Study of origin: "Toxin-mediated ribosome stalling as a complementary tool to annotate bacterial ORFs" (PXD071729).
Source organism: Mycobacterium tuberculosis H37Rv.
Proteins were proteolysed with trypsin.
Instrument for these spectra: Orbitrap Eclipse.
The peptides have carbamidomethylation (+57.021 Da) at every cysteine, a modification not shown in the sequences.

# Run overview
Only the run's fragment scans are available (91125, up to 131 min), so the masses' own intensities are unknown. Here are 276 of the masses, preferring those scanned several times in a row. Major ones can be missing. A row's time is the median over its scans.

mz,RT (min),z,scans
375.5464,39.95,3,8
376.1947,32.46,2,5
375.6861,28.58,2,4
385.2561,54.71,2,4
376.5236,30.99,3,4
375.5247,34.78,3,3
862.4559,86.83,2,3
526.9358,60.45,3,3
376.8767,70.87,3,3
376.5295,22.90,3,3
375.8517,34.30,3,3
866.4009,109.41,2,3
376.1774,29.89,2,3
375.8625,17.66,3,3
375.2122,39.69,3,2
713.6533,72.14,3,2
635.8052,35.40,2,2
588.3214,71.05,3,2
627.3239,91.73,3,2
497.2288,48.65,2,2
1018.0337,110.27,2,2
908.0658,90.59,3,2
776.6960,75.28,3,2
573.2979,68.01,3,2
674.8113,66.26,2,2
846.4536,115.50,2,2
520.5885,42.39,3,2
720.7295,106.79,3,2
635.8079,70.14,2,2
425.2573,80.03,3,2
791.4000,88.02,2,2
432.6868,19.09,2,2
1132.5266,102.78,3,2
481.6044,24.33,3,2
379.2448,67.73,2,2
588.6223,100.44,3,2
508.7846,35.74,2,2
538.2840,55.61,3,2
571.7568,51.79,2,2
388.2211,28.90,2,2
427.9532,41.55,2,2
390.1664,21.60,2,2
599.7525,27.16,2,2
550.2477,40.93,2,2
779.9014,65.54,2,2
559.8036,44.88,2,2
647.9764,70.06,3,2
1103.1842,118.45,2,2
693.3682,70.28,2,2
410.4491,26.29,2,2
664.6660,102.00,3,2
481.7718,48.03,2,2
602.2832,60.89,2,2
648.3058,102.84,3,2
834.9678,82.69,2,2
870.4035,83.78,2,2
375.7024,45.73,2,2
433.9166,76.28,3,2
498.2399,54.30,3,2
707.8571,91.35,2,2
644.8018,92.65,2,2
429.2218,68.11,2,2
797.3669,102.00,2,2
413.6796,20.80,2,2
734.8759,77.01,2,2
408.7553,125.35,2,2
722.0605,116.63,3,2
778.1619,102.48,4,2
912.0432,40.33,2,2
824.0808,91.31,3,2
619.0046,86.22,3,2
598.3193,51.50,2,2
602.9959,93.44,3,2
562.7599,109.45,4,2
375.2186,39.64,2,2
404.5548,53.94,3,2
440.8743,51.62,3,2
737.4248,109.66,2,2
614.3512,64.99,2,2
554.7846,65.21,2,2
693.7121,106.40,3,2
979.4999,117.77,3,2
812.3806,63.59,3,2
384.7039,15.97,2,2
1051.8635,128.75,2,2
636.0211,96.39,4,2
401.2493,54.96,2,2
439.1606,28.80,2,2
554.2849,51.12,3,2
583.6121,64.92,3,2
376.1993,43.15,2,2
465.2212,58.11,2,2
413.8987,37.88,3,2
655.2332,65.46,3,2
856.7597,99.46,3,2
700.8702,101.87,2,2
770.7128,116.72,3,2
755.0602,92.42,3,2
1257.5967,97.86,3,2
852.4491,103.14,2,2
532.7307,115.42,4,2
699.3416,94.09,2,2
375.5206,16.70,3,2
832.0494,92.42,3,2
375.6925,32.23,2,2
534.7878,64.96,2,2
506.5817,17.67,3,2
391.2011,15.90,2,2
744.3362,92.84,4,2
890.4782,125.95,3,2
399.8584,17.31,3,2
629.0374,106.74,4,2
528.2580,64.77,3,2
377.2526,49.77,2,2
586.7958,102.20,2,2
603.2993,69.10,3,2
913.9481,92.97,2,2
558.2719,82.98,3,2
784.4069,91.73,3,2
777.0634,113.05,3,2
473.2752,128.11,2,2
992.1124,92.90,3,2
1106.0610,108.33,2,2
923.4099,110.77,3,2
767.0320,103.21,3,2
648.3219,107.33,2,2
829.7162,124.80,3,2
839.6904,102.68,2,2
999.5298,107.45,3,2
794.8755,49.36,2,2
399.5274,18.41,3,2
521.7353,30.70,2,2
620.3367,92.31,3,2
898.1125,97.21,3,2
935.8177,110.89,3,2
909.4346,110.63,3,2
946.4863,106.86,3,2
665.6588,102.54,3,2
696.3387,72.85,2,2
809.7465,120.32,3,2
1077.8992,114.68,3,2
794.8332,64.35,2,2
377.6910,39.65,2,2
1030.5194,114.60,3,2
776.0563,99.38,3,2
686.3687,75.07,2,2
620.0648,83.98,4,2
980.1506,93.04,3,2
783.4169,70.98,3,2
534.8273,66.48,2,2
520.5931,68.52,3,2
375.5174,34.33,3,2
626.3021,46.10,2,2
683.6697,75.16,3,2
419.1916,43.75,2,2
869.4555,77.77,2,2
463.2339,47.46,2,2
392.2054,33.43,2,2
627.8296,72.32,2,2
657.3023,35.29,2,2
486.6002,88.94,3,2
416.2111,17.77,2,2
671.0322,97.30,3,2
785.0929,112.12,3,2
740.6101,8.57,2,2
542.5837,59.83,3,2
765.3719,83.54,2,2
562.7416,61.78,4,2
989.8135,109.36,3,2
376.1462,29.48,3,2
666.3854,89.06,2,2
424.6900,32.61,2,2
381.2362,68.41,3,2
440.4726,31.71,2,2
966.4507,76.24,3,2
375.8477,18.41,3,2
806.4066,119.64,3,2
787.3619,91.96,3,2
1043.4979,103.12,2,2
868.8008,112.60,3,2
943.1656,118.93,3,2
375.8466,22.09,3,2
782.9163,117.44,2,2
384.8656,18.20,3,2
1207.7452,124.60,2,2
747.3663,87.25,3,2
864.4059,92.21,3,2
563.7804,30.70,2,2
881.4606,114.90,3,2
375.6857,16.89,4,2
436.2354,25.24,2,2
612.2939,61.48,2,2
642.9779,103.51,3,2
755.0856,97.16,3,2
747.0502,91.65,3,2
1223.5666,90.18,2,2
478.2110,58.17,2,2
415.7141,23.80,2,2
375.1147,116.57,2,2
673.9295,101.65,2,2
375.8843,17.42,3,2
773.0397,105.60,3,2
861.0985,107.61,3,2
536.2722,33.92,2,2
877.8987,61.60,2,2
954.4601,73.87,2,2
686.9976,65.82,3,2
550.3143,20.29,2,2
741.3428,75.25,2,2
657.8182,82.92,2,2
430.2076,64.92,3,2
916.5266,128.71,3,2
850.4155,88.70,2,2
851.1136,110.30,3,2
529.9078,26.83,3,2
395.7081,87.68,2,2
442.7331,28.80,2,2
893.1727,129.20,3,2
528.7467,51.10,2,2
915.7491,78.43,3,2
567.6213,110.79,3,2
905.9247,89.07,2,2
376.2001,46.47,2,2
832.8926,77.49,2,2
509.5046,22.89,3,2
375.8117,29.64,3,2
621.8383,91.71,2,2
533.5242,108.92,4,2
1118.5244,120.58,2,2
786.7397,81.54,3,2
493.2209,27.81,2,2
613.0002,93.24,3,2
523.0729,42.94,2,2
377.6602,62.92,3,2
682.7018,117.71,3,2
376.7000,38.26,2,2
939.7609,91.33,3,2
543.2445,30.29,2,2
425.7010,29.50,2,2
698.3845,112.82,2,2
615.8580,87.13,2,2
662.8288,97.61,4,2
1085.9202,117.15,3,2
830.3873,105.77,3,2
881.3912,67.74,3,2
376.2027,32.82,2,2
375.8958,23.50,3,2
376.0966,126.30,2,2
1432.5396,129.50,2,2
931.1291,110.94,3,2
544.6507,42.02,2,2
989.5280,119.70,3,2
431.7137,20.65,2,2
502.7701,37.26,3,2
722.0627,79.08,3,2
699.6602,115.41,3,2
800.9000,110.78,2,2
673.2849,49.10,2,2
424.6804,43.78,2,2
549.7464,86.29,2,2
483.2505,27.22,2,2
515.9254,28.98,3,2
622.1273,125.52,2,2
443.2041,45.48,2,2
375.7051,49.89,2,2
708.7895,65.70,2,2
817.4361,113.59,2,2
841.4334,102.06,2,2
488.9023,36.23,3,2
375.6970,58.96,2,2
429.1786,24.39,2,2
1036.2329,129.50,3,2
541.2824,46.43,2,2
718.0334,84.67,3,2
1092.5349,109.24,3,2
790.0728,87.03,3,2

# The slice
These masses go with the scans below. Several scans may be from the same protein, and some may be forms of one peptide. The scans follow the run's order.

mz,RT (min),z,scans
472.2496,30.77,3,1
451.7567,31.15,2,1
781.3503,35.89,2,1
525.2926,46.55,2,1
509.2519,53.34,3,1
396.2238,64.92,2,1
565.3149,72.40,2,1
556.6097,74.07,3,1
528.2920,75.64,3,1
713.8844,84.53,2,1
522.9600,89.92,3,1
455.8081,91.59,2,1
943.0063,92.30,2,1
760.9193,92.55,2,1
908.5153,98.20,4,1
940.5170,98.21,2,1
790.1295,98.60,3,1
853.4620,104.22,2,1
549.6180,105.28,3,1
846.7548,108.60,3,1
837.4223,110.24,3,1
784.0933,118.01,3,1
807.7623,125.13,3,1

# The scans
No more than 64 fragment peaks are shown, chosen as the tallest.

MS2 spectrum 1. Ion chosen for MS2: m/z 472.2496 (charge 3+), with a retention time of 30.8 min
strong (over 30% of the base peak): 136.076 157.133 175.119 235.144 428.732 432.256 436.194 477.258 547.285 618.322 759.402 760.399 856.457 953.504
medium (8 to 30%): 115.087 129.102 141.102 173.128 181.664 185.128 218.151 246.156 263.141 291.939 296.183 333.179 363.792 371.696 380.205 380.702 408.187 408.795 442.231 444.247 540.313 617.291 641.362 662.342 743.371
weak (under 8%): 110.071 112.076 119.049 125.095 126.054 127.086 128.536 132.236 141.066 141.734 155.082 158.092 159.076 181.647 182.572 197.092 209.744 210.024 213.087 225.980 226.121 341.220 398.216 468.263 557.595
Rank 1: YVGAAPPPGHGVHR (confident, 99%)
Peak annotations: [(175.119, "y1"), (468.263, "y4"), (662.342, "y6"), (759.402, "y7"), (380.205, "y7^2"), (856.457, "y8"), (428.732, "y8^2"), (953.504, "y9"), (477.258, "y9^2"), (263.141, "b2"), (158.092, "y1-NH3"), (226.121, "y4-NH3^2"), (371.696, "y7-NH3^2"), (235.144, "a2"), (127.086, "PG-CO internal"), (155.082, "PG internal"), (110.071, "immonium H"), (136.076, "immonium Y")]

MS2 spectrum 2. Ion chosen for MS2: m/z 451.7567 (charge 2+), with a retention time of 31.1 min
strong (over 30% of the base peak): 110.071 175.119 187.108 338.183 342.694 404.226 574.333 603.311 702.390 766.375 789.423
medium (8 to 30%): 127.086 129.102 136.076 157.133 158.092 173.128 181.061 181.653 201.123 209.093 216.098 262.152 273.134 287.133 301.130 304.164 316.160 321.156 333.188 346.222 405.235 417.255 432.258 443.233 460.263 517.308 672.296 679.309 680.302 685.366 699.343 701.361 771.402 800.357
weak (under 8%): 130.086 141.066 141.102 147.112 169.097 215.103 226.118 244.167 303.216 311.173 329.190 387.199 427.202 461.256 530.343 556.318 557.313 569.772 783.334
Rank 1: ISQGLAASR (confident, 99%)
Peak annotations: [(175.119, "y1"), (262.152, "y2"), (333.188, "y3"), (404.226, "y4"), (517.308, "y5"), (574.333, "y6"), (702.390, "y7"), (789.423, "y8"), (201.123, "b2"), (158.092, "y1-NH3"), (316.160, "y3-NH3"), (387.199, "y4-NH3"), (556.318, "y6-H2O"), (685.366, "y7-NH3"), (342.694, "y7-H2O^2"), (311.173, "b3-H2O"), (173.128, "a2"), (216.098, "SQ internal")]

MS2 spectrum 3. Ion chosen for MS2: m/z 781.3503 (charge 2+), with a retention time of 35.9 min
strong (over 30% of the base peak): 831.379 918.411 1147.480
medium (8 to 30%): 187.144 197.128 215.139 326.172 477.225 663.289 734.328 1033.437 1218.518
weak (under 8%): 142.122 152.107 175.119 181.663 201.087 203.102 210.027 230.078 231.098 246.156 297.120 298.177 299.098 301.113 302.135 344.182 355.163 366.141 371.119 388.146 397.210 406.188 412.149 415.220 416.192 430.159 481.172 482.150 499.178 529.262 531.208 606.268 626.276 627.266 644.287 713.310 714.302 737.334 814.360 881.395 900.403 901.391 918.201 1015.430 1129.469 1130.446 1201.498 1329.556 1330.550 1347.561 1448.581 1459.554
Rank 1: LTEANDSPAGEACAR (confident, 99%)
Peak annotations: [(175.119, "y1"), (246.156, "y2"), (406.188, "y3"), (477.225, "y4"), (606.268, "y5"), (663.289, "y6"), (734.328, "y7"), (831.379, "y8"), (416.192, "y8^2"), (918.411, "y9"), (1033.437, "y10"), (1147.480, "y11"), (1218.518, "y12"), (1347.561, "y13"), (215.139, "b2"), (344.182, "b3"), (415.220, "b4"), (529.262, "b5"), (644.287, "b6"), (814.360, "y8-NH3"), (900.403, "y9-H2O"), (901.391, "y9-NH3"), (1015.430, "y10-H2O"), (1129.469, "y11-H2O"), (1130.446, "y11-NH3"), (1201.498, "y12-NH3"), (1329.556, "y13-H2O"), (197.128, "b2-H2O"), (326.172, "b3-H2O"), (397.210, "b4-H2O"), (626.276, "b6-H2O"), (627.266, "b6-NH3"), (713.310, "b7-H2O"), (714.302, "b7-NH3"), (881.395, "b9-H2O"), (187.144, "a2"), (201.087, "EA internal"), (203.102, "TE-CO internal"), (230.078, "ND internal"), (231.098, "TE internal"), (301.113, "AND internal"), (302.135, "TEA internal"), (355.163, "PAGE internal"), (388.146, "ANDS internal"), (430.159, "EAND internal"), (1330.550, "y13-H2O iso1")]

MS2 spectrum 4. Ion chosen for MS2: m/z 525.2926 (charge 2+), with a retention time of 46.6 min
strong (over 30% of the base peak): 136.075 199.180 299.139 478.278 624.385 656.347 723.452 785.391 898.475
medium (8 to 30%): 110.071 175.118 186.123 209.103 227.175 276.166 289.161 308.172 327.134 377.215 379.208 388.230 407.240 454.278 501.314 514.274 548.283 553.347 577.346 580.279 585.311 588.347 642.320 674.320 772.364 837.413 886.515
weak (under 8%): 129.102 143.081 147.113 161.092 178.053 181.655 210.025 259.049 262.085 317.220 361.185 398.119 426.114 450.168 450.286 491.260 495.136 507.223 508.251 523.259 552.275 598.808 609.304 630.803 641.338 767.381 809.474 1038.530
Rank 1: YYVAVHAVK (confident, 99%)
Peak annotations: [(147.113, "y1"), (317.220, "y3"), (454.278, "y4"), (553.347, "y5"), (624.385, "y6"), (723.452, "y7"), (886.515, "y8"), (327.134, "b2"), (129.102, "y1-H2O"), (299.139, "a2"), (308.172, "AVH internal"), (379.208, "AVHA internal"), (407.240, "VAVH internal"), (110.071, "immonium H"), (136.075, "immonium Y")]
Another precursor seems to contribute: ILSTGGM(ox)LEAAHTTR, charge 3, m/z 525.27; its peaks: y1 175.118, b2 227.175, y2 276.166, y3 377.215, y4 514.274, y5 585.311, y6 656.347, y7 785.391, y8 898.475

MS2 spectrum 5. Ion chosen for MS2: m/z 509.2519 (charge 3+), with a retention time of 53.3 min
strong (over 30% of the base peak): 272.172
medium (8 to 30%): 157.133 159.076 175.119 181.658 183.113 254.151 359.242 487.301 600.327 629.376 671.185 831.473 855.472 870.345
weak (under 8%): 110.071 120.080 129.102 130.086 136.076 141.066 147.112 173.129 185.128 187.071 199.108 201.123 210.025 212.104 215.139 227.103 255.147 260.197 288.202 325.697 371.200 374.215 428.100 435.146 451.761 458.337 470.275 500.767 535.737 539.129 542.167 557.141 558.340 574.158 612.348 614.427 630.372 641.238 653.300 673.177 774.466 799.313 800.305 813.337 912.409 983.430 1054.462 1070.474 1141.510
Rank 1: LSALAGTVCEHDPR (confident, 99%)
Peak annotations: [(175.119, "y1"), (272.172, "y2"), (653.300, "y5"), (813.337, "y6"), (912.409, "y7"), (1070.474, "y9"), (535.737, "y9^2"), (1141.510, "y10"), (201.123, "b2"), (255.147, "y2-NH3"), (183.113, "b2-H2O"), (254.151, "b3-H2O"), (173.129, "a2"), (542.167, "CEHD internal"), (110.071, "immonium H")]

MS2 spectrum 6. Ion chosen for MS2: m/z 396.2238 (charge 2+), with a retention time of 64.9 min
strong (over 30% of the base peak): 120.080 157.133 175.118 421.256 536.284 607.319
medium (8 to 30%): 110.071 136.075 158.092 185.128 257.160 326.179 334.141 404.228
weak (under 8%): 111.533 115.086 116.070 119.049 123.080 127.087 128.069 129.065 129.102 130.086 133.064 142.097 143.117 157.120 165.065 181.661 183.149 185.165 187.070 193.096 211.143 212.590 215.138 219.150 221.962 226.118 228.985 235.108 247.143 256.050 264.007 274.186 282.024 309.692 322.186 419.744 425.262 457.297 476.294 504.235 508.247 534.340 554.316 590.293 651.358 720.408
Rank 1: ALADFVR (confident, 99%)
Peak annotations: [(175.118, "y1"), (274.186, "y2"), (421.256, "y3"), (536.284, "y4"), (607.319, "y5"), (720.408, "y6"), (185.128, "b2"), (158.092, "y1-NH3"), (257.160, "y2-NH3"), (404.228, "y3-NH3"), (590.293, "y5-NH3"), (157.133, "a2"), (187.070, "AD internal"), (219.150, "FV-CO internal"), (247.143, "FV internal"), (334.141, "ADF internal"), (120.080, "immonium F")]

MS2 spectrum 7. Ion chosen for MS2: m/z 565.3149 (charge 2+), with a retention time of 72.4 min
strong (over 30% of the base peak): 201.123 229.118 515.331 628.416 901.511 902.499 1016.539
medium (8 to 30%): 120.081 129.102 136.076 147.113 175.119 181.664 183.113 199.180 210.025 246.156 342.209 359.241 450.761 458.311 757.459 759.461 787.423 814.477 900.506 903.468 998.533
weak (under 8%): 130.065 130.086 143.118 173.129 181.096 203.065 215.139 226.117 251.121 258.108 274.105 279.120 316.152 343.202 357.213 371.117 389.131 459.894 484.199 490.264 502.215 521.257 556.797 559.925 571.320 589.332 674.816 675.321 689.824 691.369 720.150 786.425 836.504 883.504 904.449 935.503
Rank 1: IDSGELGVLAR (confident, 99%)
Peak annotations: [(175.119, "y1"), (246.156, "y2"), (359.241, "y3"), (458.311, "y4"), (515.331, "y5"), (628.416, "y6"), (757.459, "y7"), (814.477, "y8"), (901.511, "y9"), (1016.539, "y10"), (229.118, "b2"), (316.152, "b3"), (502.215, "b5"), (883.504, "y9-H2O"), (998.533, "y10-H2O"), (484.199, "b5-H2O"), (201.123, "a2"), (556.797, "precursor-NH3^2"), (203.065, "DS internal"), (274.105, "SGE internal"), (389.131, "DSGE internal")]

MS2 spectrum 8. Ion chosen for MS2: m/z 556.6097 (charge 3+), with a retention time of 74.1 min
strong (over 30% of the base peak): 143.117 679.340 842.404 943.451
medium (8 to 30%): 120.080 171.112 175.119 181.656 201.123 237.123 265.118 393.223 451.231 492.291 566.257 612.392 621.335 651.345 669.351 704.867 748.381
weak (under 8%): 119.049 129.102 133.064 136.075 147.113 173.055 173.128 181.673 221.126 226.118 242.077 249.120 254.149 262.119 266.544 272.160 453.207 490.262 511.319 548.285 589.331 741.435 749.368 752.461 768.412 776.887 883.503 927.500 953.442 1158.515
Rank 1: DGSANRPTTFEVFAR (confident, 99%)
Peak annotations: [(175.119, "y1"), (393.223, "y3"), (492.291, "y4"), (621.335, "y5"), (669.351, "y11^2"), (704.867, "y12^2"), (748.381, "y13^2"), (776.887, "y14^2"), (173.055, "b2"), (242.077, "b3-H2O"), (1158.515, "b11-H2O"), (120.080, "immonium F")]
Another precursor seems to contribute: AVTYIDFER, charge 2, m/z 557.28; its peaks: b2 171.112, b3 272.160, y3 451.231, y4 566.257, y5 679.340, y6 842.404, y7 943.451

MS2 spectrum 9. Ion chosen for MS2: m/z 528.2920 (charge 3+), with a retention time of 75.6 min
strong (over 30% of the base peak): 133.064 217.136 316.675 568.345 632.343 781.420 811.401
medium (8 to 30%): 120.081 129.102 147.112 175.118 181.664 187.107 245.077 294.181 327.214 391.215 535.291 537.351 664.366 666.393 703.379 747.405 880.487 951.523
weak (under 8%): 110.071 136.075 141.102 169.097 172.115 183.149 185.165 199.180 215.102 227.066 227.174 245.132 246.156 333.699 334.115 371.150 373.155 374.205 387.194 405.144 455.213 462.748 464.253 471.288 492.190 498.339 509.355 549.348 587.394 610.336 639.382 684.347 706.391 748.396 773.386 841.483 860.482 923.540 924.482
Rank 1: RGLPIEDVAPAGM(ox)LK (confident, 99%)
Peak annotations: [(147.112, "y1"), (464.253, "y4"), (535.291, "y5"), (632.343, "y6"), (316.675, "y6^2"), (703.379, "y7"), (327.214, "b3"), (537.351, "b5"), (666.393, "b6"), (333.699, "b6^2"), (781.420, "b7"), (391.215, "b7^2"), (880.487, "b8"), (951.523, "b9"), (129.102, "y1-H2O"), (568.345, "y6-CH4SO"), (639.382, "y7-CH4SO"), (509.355, "a5"), (141.102, "AP-CO internal"), (169.097, "AP internal"), (187.107, "DV-CO internal"), (215.102, "DV internal"), (227.066, "ED-H2O internal"), (245.077, "ED internal"), (373.155, "PAGM(ox) internal"), (455.213, "PIED internal")]

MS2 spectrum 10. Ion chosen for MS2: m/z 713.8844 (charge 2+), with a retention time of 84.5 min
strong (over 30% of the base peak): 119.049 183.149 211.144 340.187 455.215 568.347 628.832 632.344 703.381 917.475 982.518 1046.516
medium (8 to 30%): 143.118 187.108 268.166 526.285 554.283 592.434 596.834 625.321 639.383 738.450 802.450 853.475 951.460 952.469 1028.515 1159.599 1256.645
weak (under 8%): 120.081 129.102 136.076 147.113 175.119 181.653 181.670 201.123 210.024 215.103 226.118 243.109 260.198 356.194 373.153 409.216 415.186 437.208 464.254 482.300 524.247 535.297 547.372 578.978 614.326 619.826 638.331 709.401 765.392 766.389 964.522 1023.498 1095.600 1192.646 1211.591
Compared with scan 9, this peptide measures about 156.10 Da lighter. Shared peaks include that scan's y1, y4, y5, y6 and y7. Moved by the same mass: scan 9's b7 to 625.321 (b6 here).
Rank 1: GLPIEDVAPAGM(ox)LK (confident, 99%)
Peak annotations: [(147.113, "y1"), (260.198, "y2"), (464.254, "y4"), (535.297, "y5"), (632.344, "y6"), (703.381, "y7"), (802.450, "y8"), (917.475, "y9"), (1046.516, "y10"), (1159.599, "y11"), (1256.645, "y12"), (628.832, "y12^2"), (268.166, "b3"), (625.321, "b6"), (129.102, "y1-H2O"), (568.347, "y6-CH4SO"), (639.383, "y7-CH4SO"), (738.450, "y8-CH4SO"), (853.475, "y9-CH4SO"), (982.518, "y10-CH4SO"), (1028.515, "y10-H2O"), (1095.600, "y11-CH4SO"), (596.834, "y12-CH4SO^2"), (619.826, "y12-H2O^2"), (143.118, "a2"), (183.149, "LP-CO internal"), (187.108, "DV-CO internal"), (211.144, "LP internal"), (215.103, "DV internal"), (226.118, "PAG internal"), (340.187, "PIE internal"), (373.153, "PAGM(ox) internal"), (455.215, "PIED internal"), (554.283, "PIEDV internal")]

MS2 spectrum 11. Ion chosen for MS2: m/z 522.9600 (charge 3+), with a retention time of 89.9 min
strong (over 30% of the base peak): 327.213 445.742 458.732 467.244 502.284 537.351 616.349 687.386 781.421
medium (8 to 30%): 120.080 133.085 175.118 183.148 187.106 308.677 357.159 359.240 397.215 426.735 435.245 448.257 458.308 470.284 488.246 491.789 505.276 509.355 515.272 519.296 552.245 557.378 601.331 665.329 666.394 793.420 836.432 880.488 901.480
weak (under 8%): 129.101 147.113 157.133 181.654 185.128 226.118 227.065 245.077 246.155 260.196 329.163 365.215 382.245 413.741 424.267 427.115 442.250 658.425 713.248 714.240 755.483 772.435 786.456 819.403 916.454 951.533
Against scan 9, the neutral mass is about 16.00 Da lighter. Recurring here: that scan's b3, b5, b6, b7, b8, b9 and y1. Shifted by that mass, divided by the ion's charge: scan 9's y4 to 448.257, y5 to 519.296, y6 to 616.349, y6^2 to 308.677, y7 to 687.386.
Rank 1: RGLPIEDVAPAGMLK (confident, 99%)
Peak annotations: [(147.113, "y1"), (260.196, "y2"), (448.257, "y4"), (519.296, "y5"), (616.349, "y6"), (308.677, "y6^2"), (687.386, "y7"), (786.456, "y8"), (901.480, "y9"), (327.213, "b3"), (424.267, "b4"), (537.351, "b5"), (666.394, "b6"), (781.421, "b7"), (880.488, "b8"), (951.533, "b9"), (129.101, "y1-H2O"), (509.355, "a5"), (226.118, "PAG internal"), (357.159, "PAGM internal")]

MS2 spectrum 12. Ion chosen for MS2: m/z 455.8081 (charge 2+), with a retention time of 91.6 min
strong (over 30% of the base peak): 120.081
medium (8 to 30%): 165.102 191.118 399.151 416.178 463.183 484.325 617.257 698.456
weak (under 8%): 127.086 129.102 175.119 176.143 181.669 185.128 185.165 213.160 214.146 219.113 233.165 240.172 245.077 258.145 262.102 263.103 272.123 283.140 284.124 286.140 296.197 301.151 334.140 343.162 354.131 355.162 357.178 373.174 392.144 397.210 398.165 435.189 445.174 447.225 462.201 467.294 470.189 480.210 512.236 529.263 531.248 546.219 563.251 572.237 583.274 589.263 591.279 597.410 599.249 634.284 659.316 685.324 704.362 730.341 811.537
Rank 1: VLTLPLVR (probable, 90%)
Peak annotations: [(175.119, "y1"), (484.325, "y4"), (597.410, "y5"), (698.456, "y6"), (811.537, "y7"), (213.160, "b2"), (467.294, "y4-NH3"), (296.197, "b3-H2O"), (185.165, "a2")]

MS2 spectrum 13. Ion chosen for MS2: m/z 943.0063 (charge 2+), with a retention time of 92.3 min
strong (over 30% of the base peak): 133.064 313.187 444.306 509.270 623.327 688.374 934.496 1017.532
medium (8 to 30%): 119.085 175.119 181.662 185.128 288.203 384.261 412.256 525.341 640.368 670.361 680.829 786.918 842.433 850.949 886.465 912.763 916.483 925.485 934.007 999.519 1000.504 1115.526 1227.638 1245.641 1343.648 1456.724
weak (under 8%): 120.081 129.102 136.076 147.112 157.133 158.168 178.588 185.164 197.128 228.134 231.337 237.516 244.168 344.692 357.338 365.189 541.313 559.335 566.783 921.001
Rank 1: LAQVLDIDTLDEDRLR (confident, 99%)
Peak annotations: [(175.119, "y1"), (288.203, "y2"), (444.306, "y3"), (559.335, "y4"), (688.374, "y5"), (916.483, "y7"), (1017.532, "y8"), (509.270, "y8^2"), (566.783, "y9^2"), (1245.641, "y10"), (623.327, "y10^2"), (680.829, "y11^2"), (786.918, "y13^2"), (850.949, "y14^2"), (886.465, "y15^2"), (185.128, "b2"), (313.187, "b3"), (412.256, "b4"), (525.341, "b5"), (640.368, "b6"), (541.313, "y4-H2O"), (670.361, "y5-H2O"), (999.519, "y8-H2O"), (1000.504, "y8-NH3"), (1115.526, "y9-NH3"), (1227.638, "y10-H2O"), (1343.648, "y11-NH3"), (1456.724, "y12-NH3"), (842.433, "y14-NH3^2"), (157.133, "a2"), (384.261, "a4"), (934.007, "precursor-H2O^2"), (934.496, "precursor-NH3^2"), (228.134, "QV internal")]

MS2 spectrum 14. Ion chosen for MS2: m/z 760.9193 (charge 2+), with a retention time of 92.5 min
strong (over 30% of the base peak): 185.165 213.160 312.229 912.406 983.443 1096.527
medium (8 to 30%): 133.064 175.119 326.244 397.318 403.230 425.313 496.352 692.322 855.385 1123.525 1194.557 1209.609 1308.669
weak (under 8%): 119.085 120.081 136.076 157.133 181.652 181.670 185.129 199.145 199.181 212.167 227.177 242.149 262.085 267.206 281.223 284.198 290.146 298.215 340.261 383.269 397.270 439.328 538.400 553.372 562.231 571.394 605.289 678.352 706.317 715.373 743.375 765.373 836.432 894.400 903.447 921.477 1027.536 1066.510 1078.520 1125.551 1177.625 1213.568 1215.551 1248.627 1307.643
Rank 1: LVVIIAGYSSDIDR (confident, 99%)
Peak annotations: [(175.119, "y1"), (290.146, "y2"), (403.230, "y3"), (605.289, "y5"), (692.322, "y6"), (855.385, "y7"), (912.406, "y8"), (983.443, "y9"), (1096.527, "y10"), (1209.609, "y11"), (1308.669, "y12"), (213.160, "b2"), (312.229, "b3"), (425.313, "b4"), (538.400, "b5"), (894.400, "y8-H2O"), (1078.520, "y10-H2O"), (185.165, "a2"), (397.318, "a4"), (157.133, "IA-CO internal"), (185.129, "IA internal"), (199.145, "VV internal"), (199.181, "II-CO internal"), (227.177, "II internal"), (242.149, "IAG internal"), (298.215, "IIA internal"), (326.244, "VII internal"), (136.076, "immonium Y")]

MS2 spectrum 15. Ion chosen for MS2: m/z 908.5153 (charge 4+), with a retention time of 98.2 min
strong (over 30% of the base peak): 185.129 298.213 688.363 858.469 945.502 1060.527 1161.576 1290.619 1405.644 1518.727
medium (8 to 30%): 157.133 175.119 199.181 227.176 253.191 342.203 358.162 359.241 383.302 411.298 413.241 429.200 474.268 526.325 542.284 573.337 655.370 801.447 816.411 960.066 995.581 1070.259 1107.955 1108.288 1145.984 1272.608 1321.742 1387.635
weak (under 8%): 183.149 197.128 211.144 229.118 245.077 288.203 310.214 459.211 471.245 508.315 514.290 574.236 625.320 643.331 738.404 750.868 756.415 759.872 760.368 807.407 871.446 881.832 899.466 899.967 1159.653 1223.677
Rank 1: VPLIGGTITHPVQGEAAAGVVLLRPASPGTGVIAGGAAR (possible, 60%); alternatively none of these (possible, 40%)
Peak annotations: [(175.119, "y1"), (960.066, "y21^2"), (995.581, "y22^2"), (1159.653, "y26^2"), (1223.677, "y27^2"), (1321.742, "y29^2"), (1070.259, "y35^3"), (1107.955, "y36^3"), (197.128, "b2"), (310.214, "b3"), (1108.288, "y36^3 iso1")]
Another precursor seems to contribute: IAILDETDSGLDVDALR, charge 2, m/z 908.47; its peaks: b2 185.129, y2 288.203, b3 298.213, y3 359.241, b4 411.298, y4 474.268, b5 526.325, y5 573.337, b6 655.370, y6 688.363, b7 756.415, y7 801.447, y8 858.469, b8 871.446, y9 945.502, y10 1060.527, y11 1161.576, y12 1290.619, y13 1405.644, y14 1518.727

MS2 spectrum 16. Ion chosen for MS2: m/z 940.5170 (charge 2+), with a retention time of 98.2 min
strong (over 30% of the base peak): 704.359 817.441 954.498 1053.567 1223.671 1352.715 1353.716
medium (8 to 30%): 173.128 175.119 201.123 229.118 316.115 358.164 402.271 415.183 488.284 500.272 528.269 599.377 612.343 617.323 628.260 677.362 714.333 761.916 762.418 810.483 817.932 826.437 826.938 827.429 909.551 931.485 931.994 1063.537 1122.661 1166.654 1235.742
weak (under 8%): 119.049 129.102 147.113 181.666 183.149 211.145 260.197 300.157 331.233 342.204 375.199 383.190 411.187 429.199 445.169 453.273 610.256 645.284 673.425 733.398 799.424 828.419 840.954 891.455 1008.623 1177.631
Rank 1: SLGSDNAINVVHATVAALK (confident, 99%)
Peak annotations: [(147.113, "y1"), (260.197, "y2"), (331.233, "y3"), (402.271, "y4"), (673.425, "y7"), (810.483, "y8"), (909.551, "y9"), (1008.623, "y10"), (1122.661, "y11"), (1235.742, "y12"), (201.123, "b2"), (645.284, "b7"), (129.102, "y1-H2O"), (628.260, "b7-NH3"), (173.128, "a2"), (931.994, "precursor-NH3^2")]
Another precursor seems to contribute: VEEGIEGLVHISELAER, charge 2, m/z 940.49; its peaks: y1 175.119, b2 229.118, b3 358.164, y3 375.199, b4 415.183, y4 488.284, b5 528.269, y5 617.323, y6 704.359, b7 714.333, y7 817.441, y8 954.498, y9 1053.567, b10 1063.537, y10 1166.654, y11 1223.671, y12 1352.715

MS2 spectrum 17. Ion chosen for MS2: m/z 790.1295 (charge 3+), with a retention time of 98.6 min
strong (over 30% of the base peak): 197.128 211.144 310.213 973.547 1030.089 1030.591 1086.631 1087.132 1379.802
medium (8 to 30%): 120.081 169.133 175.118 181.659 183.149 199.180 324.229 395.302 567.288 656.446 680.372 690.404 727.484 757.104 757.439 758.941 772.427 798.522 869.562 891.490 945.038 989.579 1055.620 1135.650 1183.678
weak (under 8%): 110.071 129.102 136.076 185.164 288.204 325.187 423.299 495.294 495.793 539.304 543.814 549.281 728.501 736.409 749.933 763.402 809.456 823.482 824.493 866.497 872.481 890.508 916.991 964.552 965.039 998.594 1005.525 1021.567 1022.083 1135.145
Rank 1: VPLIGGTITHPVQGEAAAGVVLLR (confident, 99%)
Peak annotations: [(175.118, "y1"), (288.204, "y2"), (656.446, "y6"), (727.484, "y7"), (798.522, "y8"), (869.562, "y9"), (998.594, "y10"), (1055.620, "y11"), (1183.678, "y12"), (1379.802, "y14"), (690.404, "y14^2"), (758.941, "y15^2"), (809.456, "y16^2"), (945.038, "y19^2"), (973.547, "y20^2"), (1030.089, "y21^2"), (1135.145, "y23^2"), (757.104, "y23^3"), (197.128, "b2"), (310.213, "b3"), (423.299, "b4"), (989.579, "b10"), (495.294, "b10^2"), (1086.631, "b11"), (543.814, "b11^2"), (749.933, "y15-H2O^2"), (964.552, "y20-H2O^2"), (965.039, "y20-NH3^2"), (1021.567, "y21-NH3^2"), (169.133, "a2"), (395.302, "a4"), (183.149, "PL-CO internal"), (211.144, "PL internal"), (324.229, "PLI internal"), (325.187, "PVQ internal"), (110.071, "immonium H"), (495.793, "b10^2 iso1"), (757.439, "y23^3 iso1"), (1030.591, "y21^2 iso1"), (1135.650, "y23^2 iso1")]

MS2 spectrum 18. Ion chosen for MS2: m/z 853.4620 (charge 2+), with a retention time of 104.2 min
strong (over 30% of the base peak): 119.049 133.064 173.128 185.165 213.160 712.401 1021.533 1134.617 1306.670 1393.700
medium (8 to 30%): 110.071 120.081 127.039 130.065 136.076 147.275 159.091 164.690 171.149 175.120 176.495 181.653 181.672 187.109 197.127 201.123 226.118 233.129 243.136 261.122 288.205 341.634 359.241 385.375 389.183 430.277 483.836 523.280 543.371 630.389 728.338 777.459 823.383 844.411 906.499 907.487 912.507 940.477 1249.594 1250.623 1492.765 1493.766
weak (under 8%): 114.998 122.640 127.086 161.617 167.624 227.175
Rank 1: IVVSGDLDEFSIAALR at M+1 (confident, 99%)
Peak annotations: [(175.120, "y1"), (288.205, "y2"), (359.241, "y3"), (430.277, "y4"), (543.371, "y5"), (630.389, "y6"), (777.459, "y7"), (906.499, "y8"), (1021.533, "y9"), (1134.617, "y10"), (1306.670, "y12"), (1393.700, "y13"), (1492.765, "y14"), (213.160, "b2"), (185.165, "a2"), (120.081, "immonium F"), (1493.766, "y14 iso1")]

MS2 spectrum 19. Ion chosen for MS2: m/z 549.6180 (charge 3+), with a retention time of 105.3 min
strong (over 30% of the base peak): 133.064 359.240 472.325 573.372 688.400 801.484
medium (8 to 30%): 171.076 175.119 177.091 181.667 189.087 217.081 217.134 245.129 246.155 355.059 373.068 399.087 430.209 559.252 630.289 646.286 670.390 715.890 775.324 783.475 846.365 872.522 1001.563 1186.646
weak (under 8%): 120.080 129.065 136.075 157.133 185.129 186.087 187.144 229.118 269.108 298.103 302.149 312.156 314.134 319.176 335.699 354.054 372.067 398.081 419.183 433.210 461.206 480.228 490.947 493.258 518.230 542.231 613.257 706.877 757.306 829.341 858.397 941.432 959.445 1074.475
Rank 1: TDPFGQEALDTLLAR (confident, 99%)
Peak annotations: [(175.119, "y1"), (246.155, "y2"), (359.240, "y3"), (472.325, "y4"), (573.372, "y5"), (688.400, "y6"), (801.484, "y7"), (872.522, "y8"), (1001.563, "y9"), (1186.646, "y11"), (715.890, "y13^2"), (217.081, "b2"), (314.134, "b3"), (461.206, "b4"), (518.230, "b5"), (646.286, "b6"), (775.324, "b7"), (846.365, "b8"), (959.445, "b9"), (1074.475, "b10"), (670.390, "y6-H2O"), (335.699, "y6-H2O^2"), (783.475, "y7-H2O"), (706.877, "y13-H2O^2"), (757.306, "b7-H2O"), (829.341, "b8-NH3"), (941.432, "b9-H2O"), (189.087, "a2"), (433.210, "a4"), (157.133, "AL-CO internal"), (185.129, "AL internal"), (186.087, "GQ internal"), (217.134, "PF-CO internal"), (229.118, "LD internal"), (245.129, "PF internal"), (302.149, "PFG internal"), (430.209, "PFGQ internal"), (559.252, "PFGQE internal"), (630.289, "PFGQEA internal"), (120.080, "immonium F")]

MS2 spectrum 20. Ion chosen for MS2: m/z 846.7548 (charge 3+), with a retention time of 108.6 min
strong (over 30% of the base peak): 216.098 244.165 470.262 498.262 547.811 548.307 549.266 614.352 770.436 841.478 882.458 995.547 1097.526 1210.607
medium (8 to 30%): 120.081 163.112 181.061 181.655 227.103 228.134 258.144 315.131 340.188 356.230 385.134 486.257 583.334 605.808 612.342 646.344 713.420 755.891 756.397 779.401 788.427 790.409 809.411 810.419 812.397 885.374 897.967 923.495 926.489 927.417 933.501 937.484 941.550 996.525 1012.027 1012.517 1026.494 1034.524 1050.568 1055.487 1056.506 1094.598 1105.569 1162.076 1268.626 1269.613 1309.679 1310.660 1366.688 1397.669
Rank 1: SQGNESAAVALLEW(diox)LQTTHPEPK (possible, 40%); alternatively none of these (possible, 60%)
Peak annotations: [(244.165, "y2"), (470.262, "y4"), (809.411, "y7"), (937.484, "y8"), (1050.568, "y9"), (1268.626, "y10"), (1397.669, "y11"), (755.891, "y12^2"), (1012.027, "y18^2"), (1162.076, "y21^2"), (216.098, "b2"), (1026.494, "b19-NH3^2"), (756.397, "y12^2 iso1")]

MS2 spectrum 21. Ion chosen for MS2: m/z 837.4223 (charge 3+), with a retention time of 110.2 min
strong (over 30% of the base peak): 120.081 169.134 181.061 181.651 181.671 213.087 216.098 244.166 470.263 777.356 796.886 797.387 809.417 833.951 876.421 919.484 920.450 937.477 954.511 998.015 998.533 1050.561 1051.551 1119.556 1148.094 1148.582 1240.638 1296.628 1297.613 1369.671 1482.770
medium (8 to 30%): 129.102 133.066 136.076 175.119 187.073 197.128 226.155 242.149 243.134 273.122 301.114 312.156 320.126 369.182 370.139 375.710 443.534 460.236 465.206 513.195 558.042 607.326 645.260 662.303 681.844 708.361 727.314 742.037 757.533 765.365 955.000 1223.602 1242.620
Rank 1: SQGNESAAVALLEW(kyn)LQTTHPEPK (probable, 90%)
Peak annotations: [(244.166, "y2"), (470.263, "y4"), (607.326, "y5"), (708.361, "y6"), (809.417, "y7"), (937.477, "y8"), (1050.561, "y9"), (1240.638, "y10"), (1369.671, "y11"), (1482.770, "y12"), (833.951, "y14^2"), (954.511, "y17^2"), (998.015, "y18^2"), (1119.556, "y20^2"), (1148.094, "y21^2"), (216.098, "b2"), (273.122, "b3"), (129.102, "y1-H2O"), (226.155, "y2-H2O"), (920.450, "y8-NH3"), (460.236, "y8-H2O^2"), (1223.602, "y10-NH3"), (370.139, "b4-NH3"), (727.314, "b8-H2O"), (242.149, "LQ internal"), (243.134, "LE internal"), (301.114, "GNE internal"), (320.126, "EW(kyn) internal")]

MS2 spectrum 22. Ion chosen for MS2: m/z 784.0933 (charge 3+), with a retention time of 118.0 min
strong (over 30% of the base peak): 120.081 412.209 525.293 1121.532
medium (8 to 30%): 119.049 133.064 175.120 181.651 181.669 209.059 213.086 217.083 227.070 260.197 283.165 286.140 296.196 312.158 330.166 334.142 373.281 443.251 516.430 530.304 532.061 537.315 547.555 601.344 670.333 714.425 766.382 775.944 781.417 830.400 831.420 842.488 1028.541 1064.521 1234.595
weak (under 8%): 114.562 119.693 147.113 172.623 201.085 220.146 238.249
Rank 1: TDLIVDPDVLAAVDAQLAANVAR (probable, 90%)
Peak annotations: [(175.120, "y1"), (530.304, "y5"), (601.344, "y6"), (714.425, "y7"), (842.488, "y8"), (1028.541, "y10"), (217.083, "b2"), (330.166, "b3"), (443.251, "b4"), (312.158, "b3-H2O")]

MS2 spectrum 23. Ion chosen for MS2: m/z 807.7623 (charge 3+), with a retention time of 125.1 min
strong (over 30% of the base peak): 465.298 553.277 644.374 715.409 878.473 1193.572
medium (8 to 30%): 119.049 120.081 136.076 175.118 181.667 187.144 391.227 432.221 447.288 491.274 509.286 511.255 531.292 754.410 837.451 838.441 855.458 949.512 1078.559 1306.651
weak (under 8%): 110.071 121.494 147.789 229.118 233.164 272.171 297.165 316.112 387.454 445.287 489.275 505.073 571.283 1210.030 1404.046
Rank 1: TIDQALGGVLFIDEAYALVQER (confident, 99%)
Peak annotations: [(175.118, "y1"), (432.221, "y3"), (531.292, "y4"), (644.374, "y5"), (715.409, "y6"), (878.473, "y7"), (949.512, "y8"), (1078.559, "y9"), (1193.572, "y10"), (1306.651, "y11"), (855.458, "b9"), (511.255, "b5-H2O"), (837.451, "b9-H2O"), (838.441, "b9-NH3"), (187.144, "a2"), (229.118, "ID internal"), (316.112, "DEA internal"), (489.275, "LFID internal"), (120.081, "immonium F"), (136.076, "immonium Y")]

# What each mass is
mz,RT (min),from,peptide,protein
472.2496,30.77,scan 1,YVGAAPPPGHGVHR,Rv2140c
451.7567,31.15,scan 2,ISQGLAASR,Conserved 13E12 repeat family protein (O33360)
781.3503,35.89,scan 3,LTEANDSPAGEACAR,eccA1
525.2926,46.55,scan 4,YYVAVHAVK,Rv2140c
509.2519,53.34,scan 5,LSALAGTVCEHDPR,Conserved 13E12 repeat family protein (O33360)
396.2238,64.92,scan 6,ALADFVR,Conserved 13E12 repeat family protein (O33360)
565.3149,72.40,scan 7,IDSGELGVLAR,pncB1
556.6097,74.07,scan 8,DGSANRPTTFEVFAR,pncB1
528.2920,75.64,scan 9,RGLPIEDVAPAGM(ox)LK,rpsE
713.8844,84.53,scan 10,GLPIEDVAPAGM(ox)LK,rpsE
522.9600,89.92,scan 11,RGLPIEDVAPAGMLK,rpsE
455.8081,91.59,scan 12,VLTLPLVR,pncB1
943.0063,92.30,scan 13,LAQVLDIDTLDEDRLR,eccA1
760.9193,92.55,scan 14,LVVIIAGYSSDIDR,eccA1
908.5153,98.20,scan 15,VPLIGGTITHPVQGEAAAGVVLLRPASPGTGVIAGGAAR (uncertain),"rpsE, if the peptide is right"
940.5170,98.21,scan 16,SLGSDNAINVVHATVAALK,rpsE
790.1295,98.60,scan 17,VPLIGGTITHPVQGEAAAGVVLLR,rpsE
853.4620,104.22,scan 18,IVVSGDLDEFSIAALR at M+1,pncB1
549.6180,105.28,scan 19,TDPFGQEALDTLLAR,eccA1
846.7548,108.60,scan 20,SQGNESAAVALLEW(diox)LQTTHPEPK (only a guess),"eccA1, if the peptide is right"
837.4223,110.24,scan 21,SQGNESAAVALLEW(kyn)LQTTHPEPK,eccA1
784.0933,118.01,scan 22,TDLIVDPDVLAAVDAQLAANVAR,Conserved 13E12 repeat family protein (O33360)
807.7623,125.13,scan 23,TIDQALGGVLFIDEAYALVQER,eccA1

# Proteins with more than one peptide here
- Scans 1 and 4: 2 peptides of UPF0098 protein Rv2140c (Rv2140c, P9WFN1). These scans cover residues 118-140 of its 176 residues.
- Scans 2, 5, 6 and 22: 4 peptides of Conserved 13E12 repeat family protein (Rv0515, O33360). These scans cover residues 85-93, 128-150, 215-228 and 330-336 of its 503 residues.
- Scans 3, 13, 14, 19, 21 and 23: 6 peptides of ESX-1 secretion system protein EccA1 (eccA1, P9WPH9). These scans cover residues 192-206, 218-240, 385-406, 410-424, 432-445 and 536-551 of its 573 residues. Scan 20 may belong here too.
- Scans 7, 8, 12 and 18: 4 peptides of Nicotinate phosphoribosyltransferase pncB1 (pncB1, P9WJI8). These scans cover residues 38-52, 273-283, 299-314 and 396-403 of its 448 residues.
- Scans 9, 10, 11, 16 and 17: 4 peptides of Small ribosomal subunit protein uS5 (rpsE, P9WH33). These scans cover residues 105-128, 158-176 and 188-202 of its 220 residues. Scan 15 may belong here too.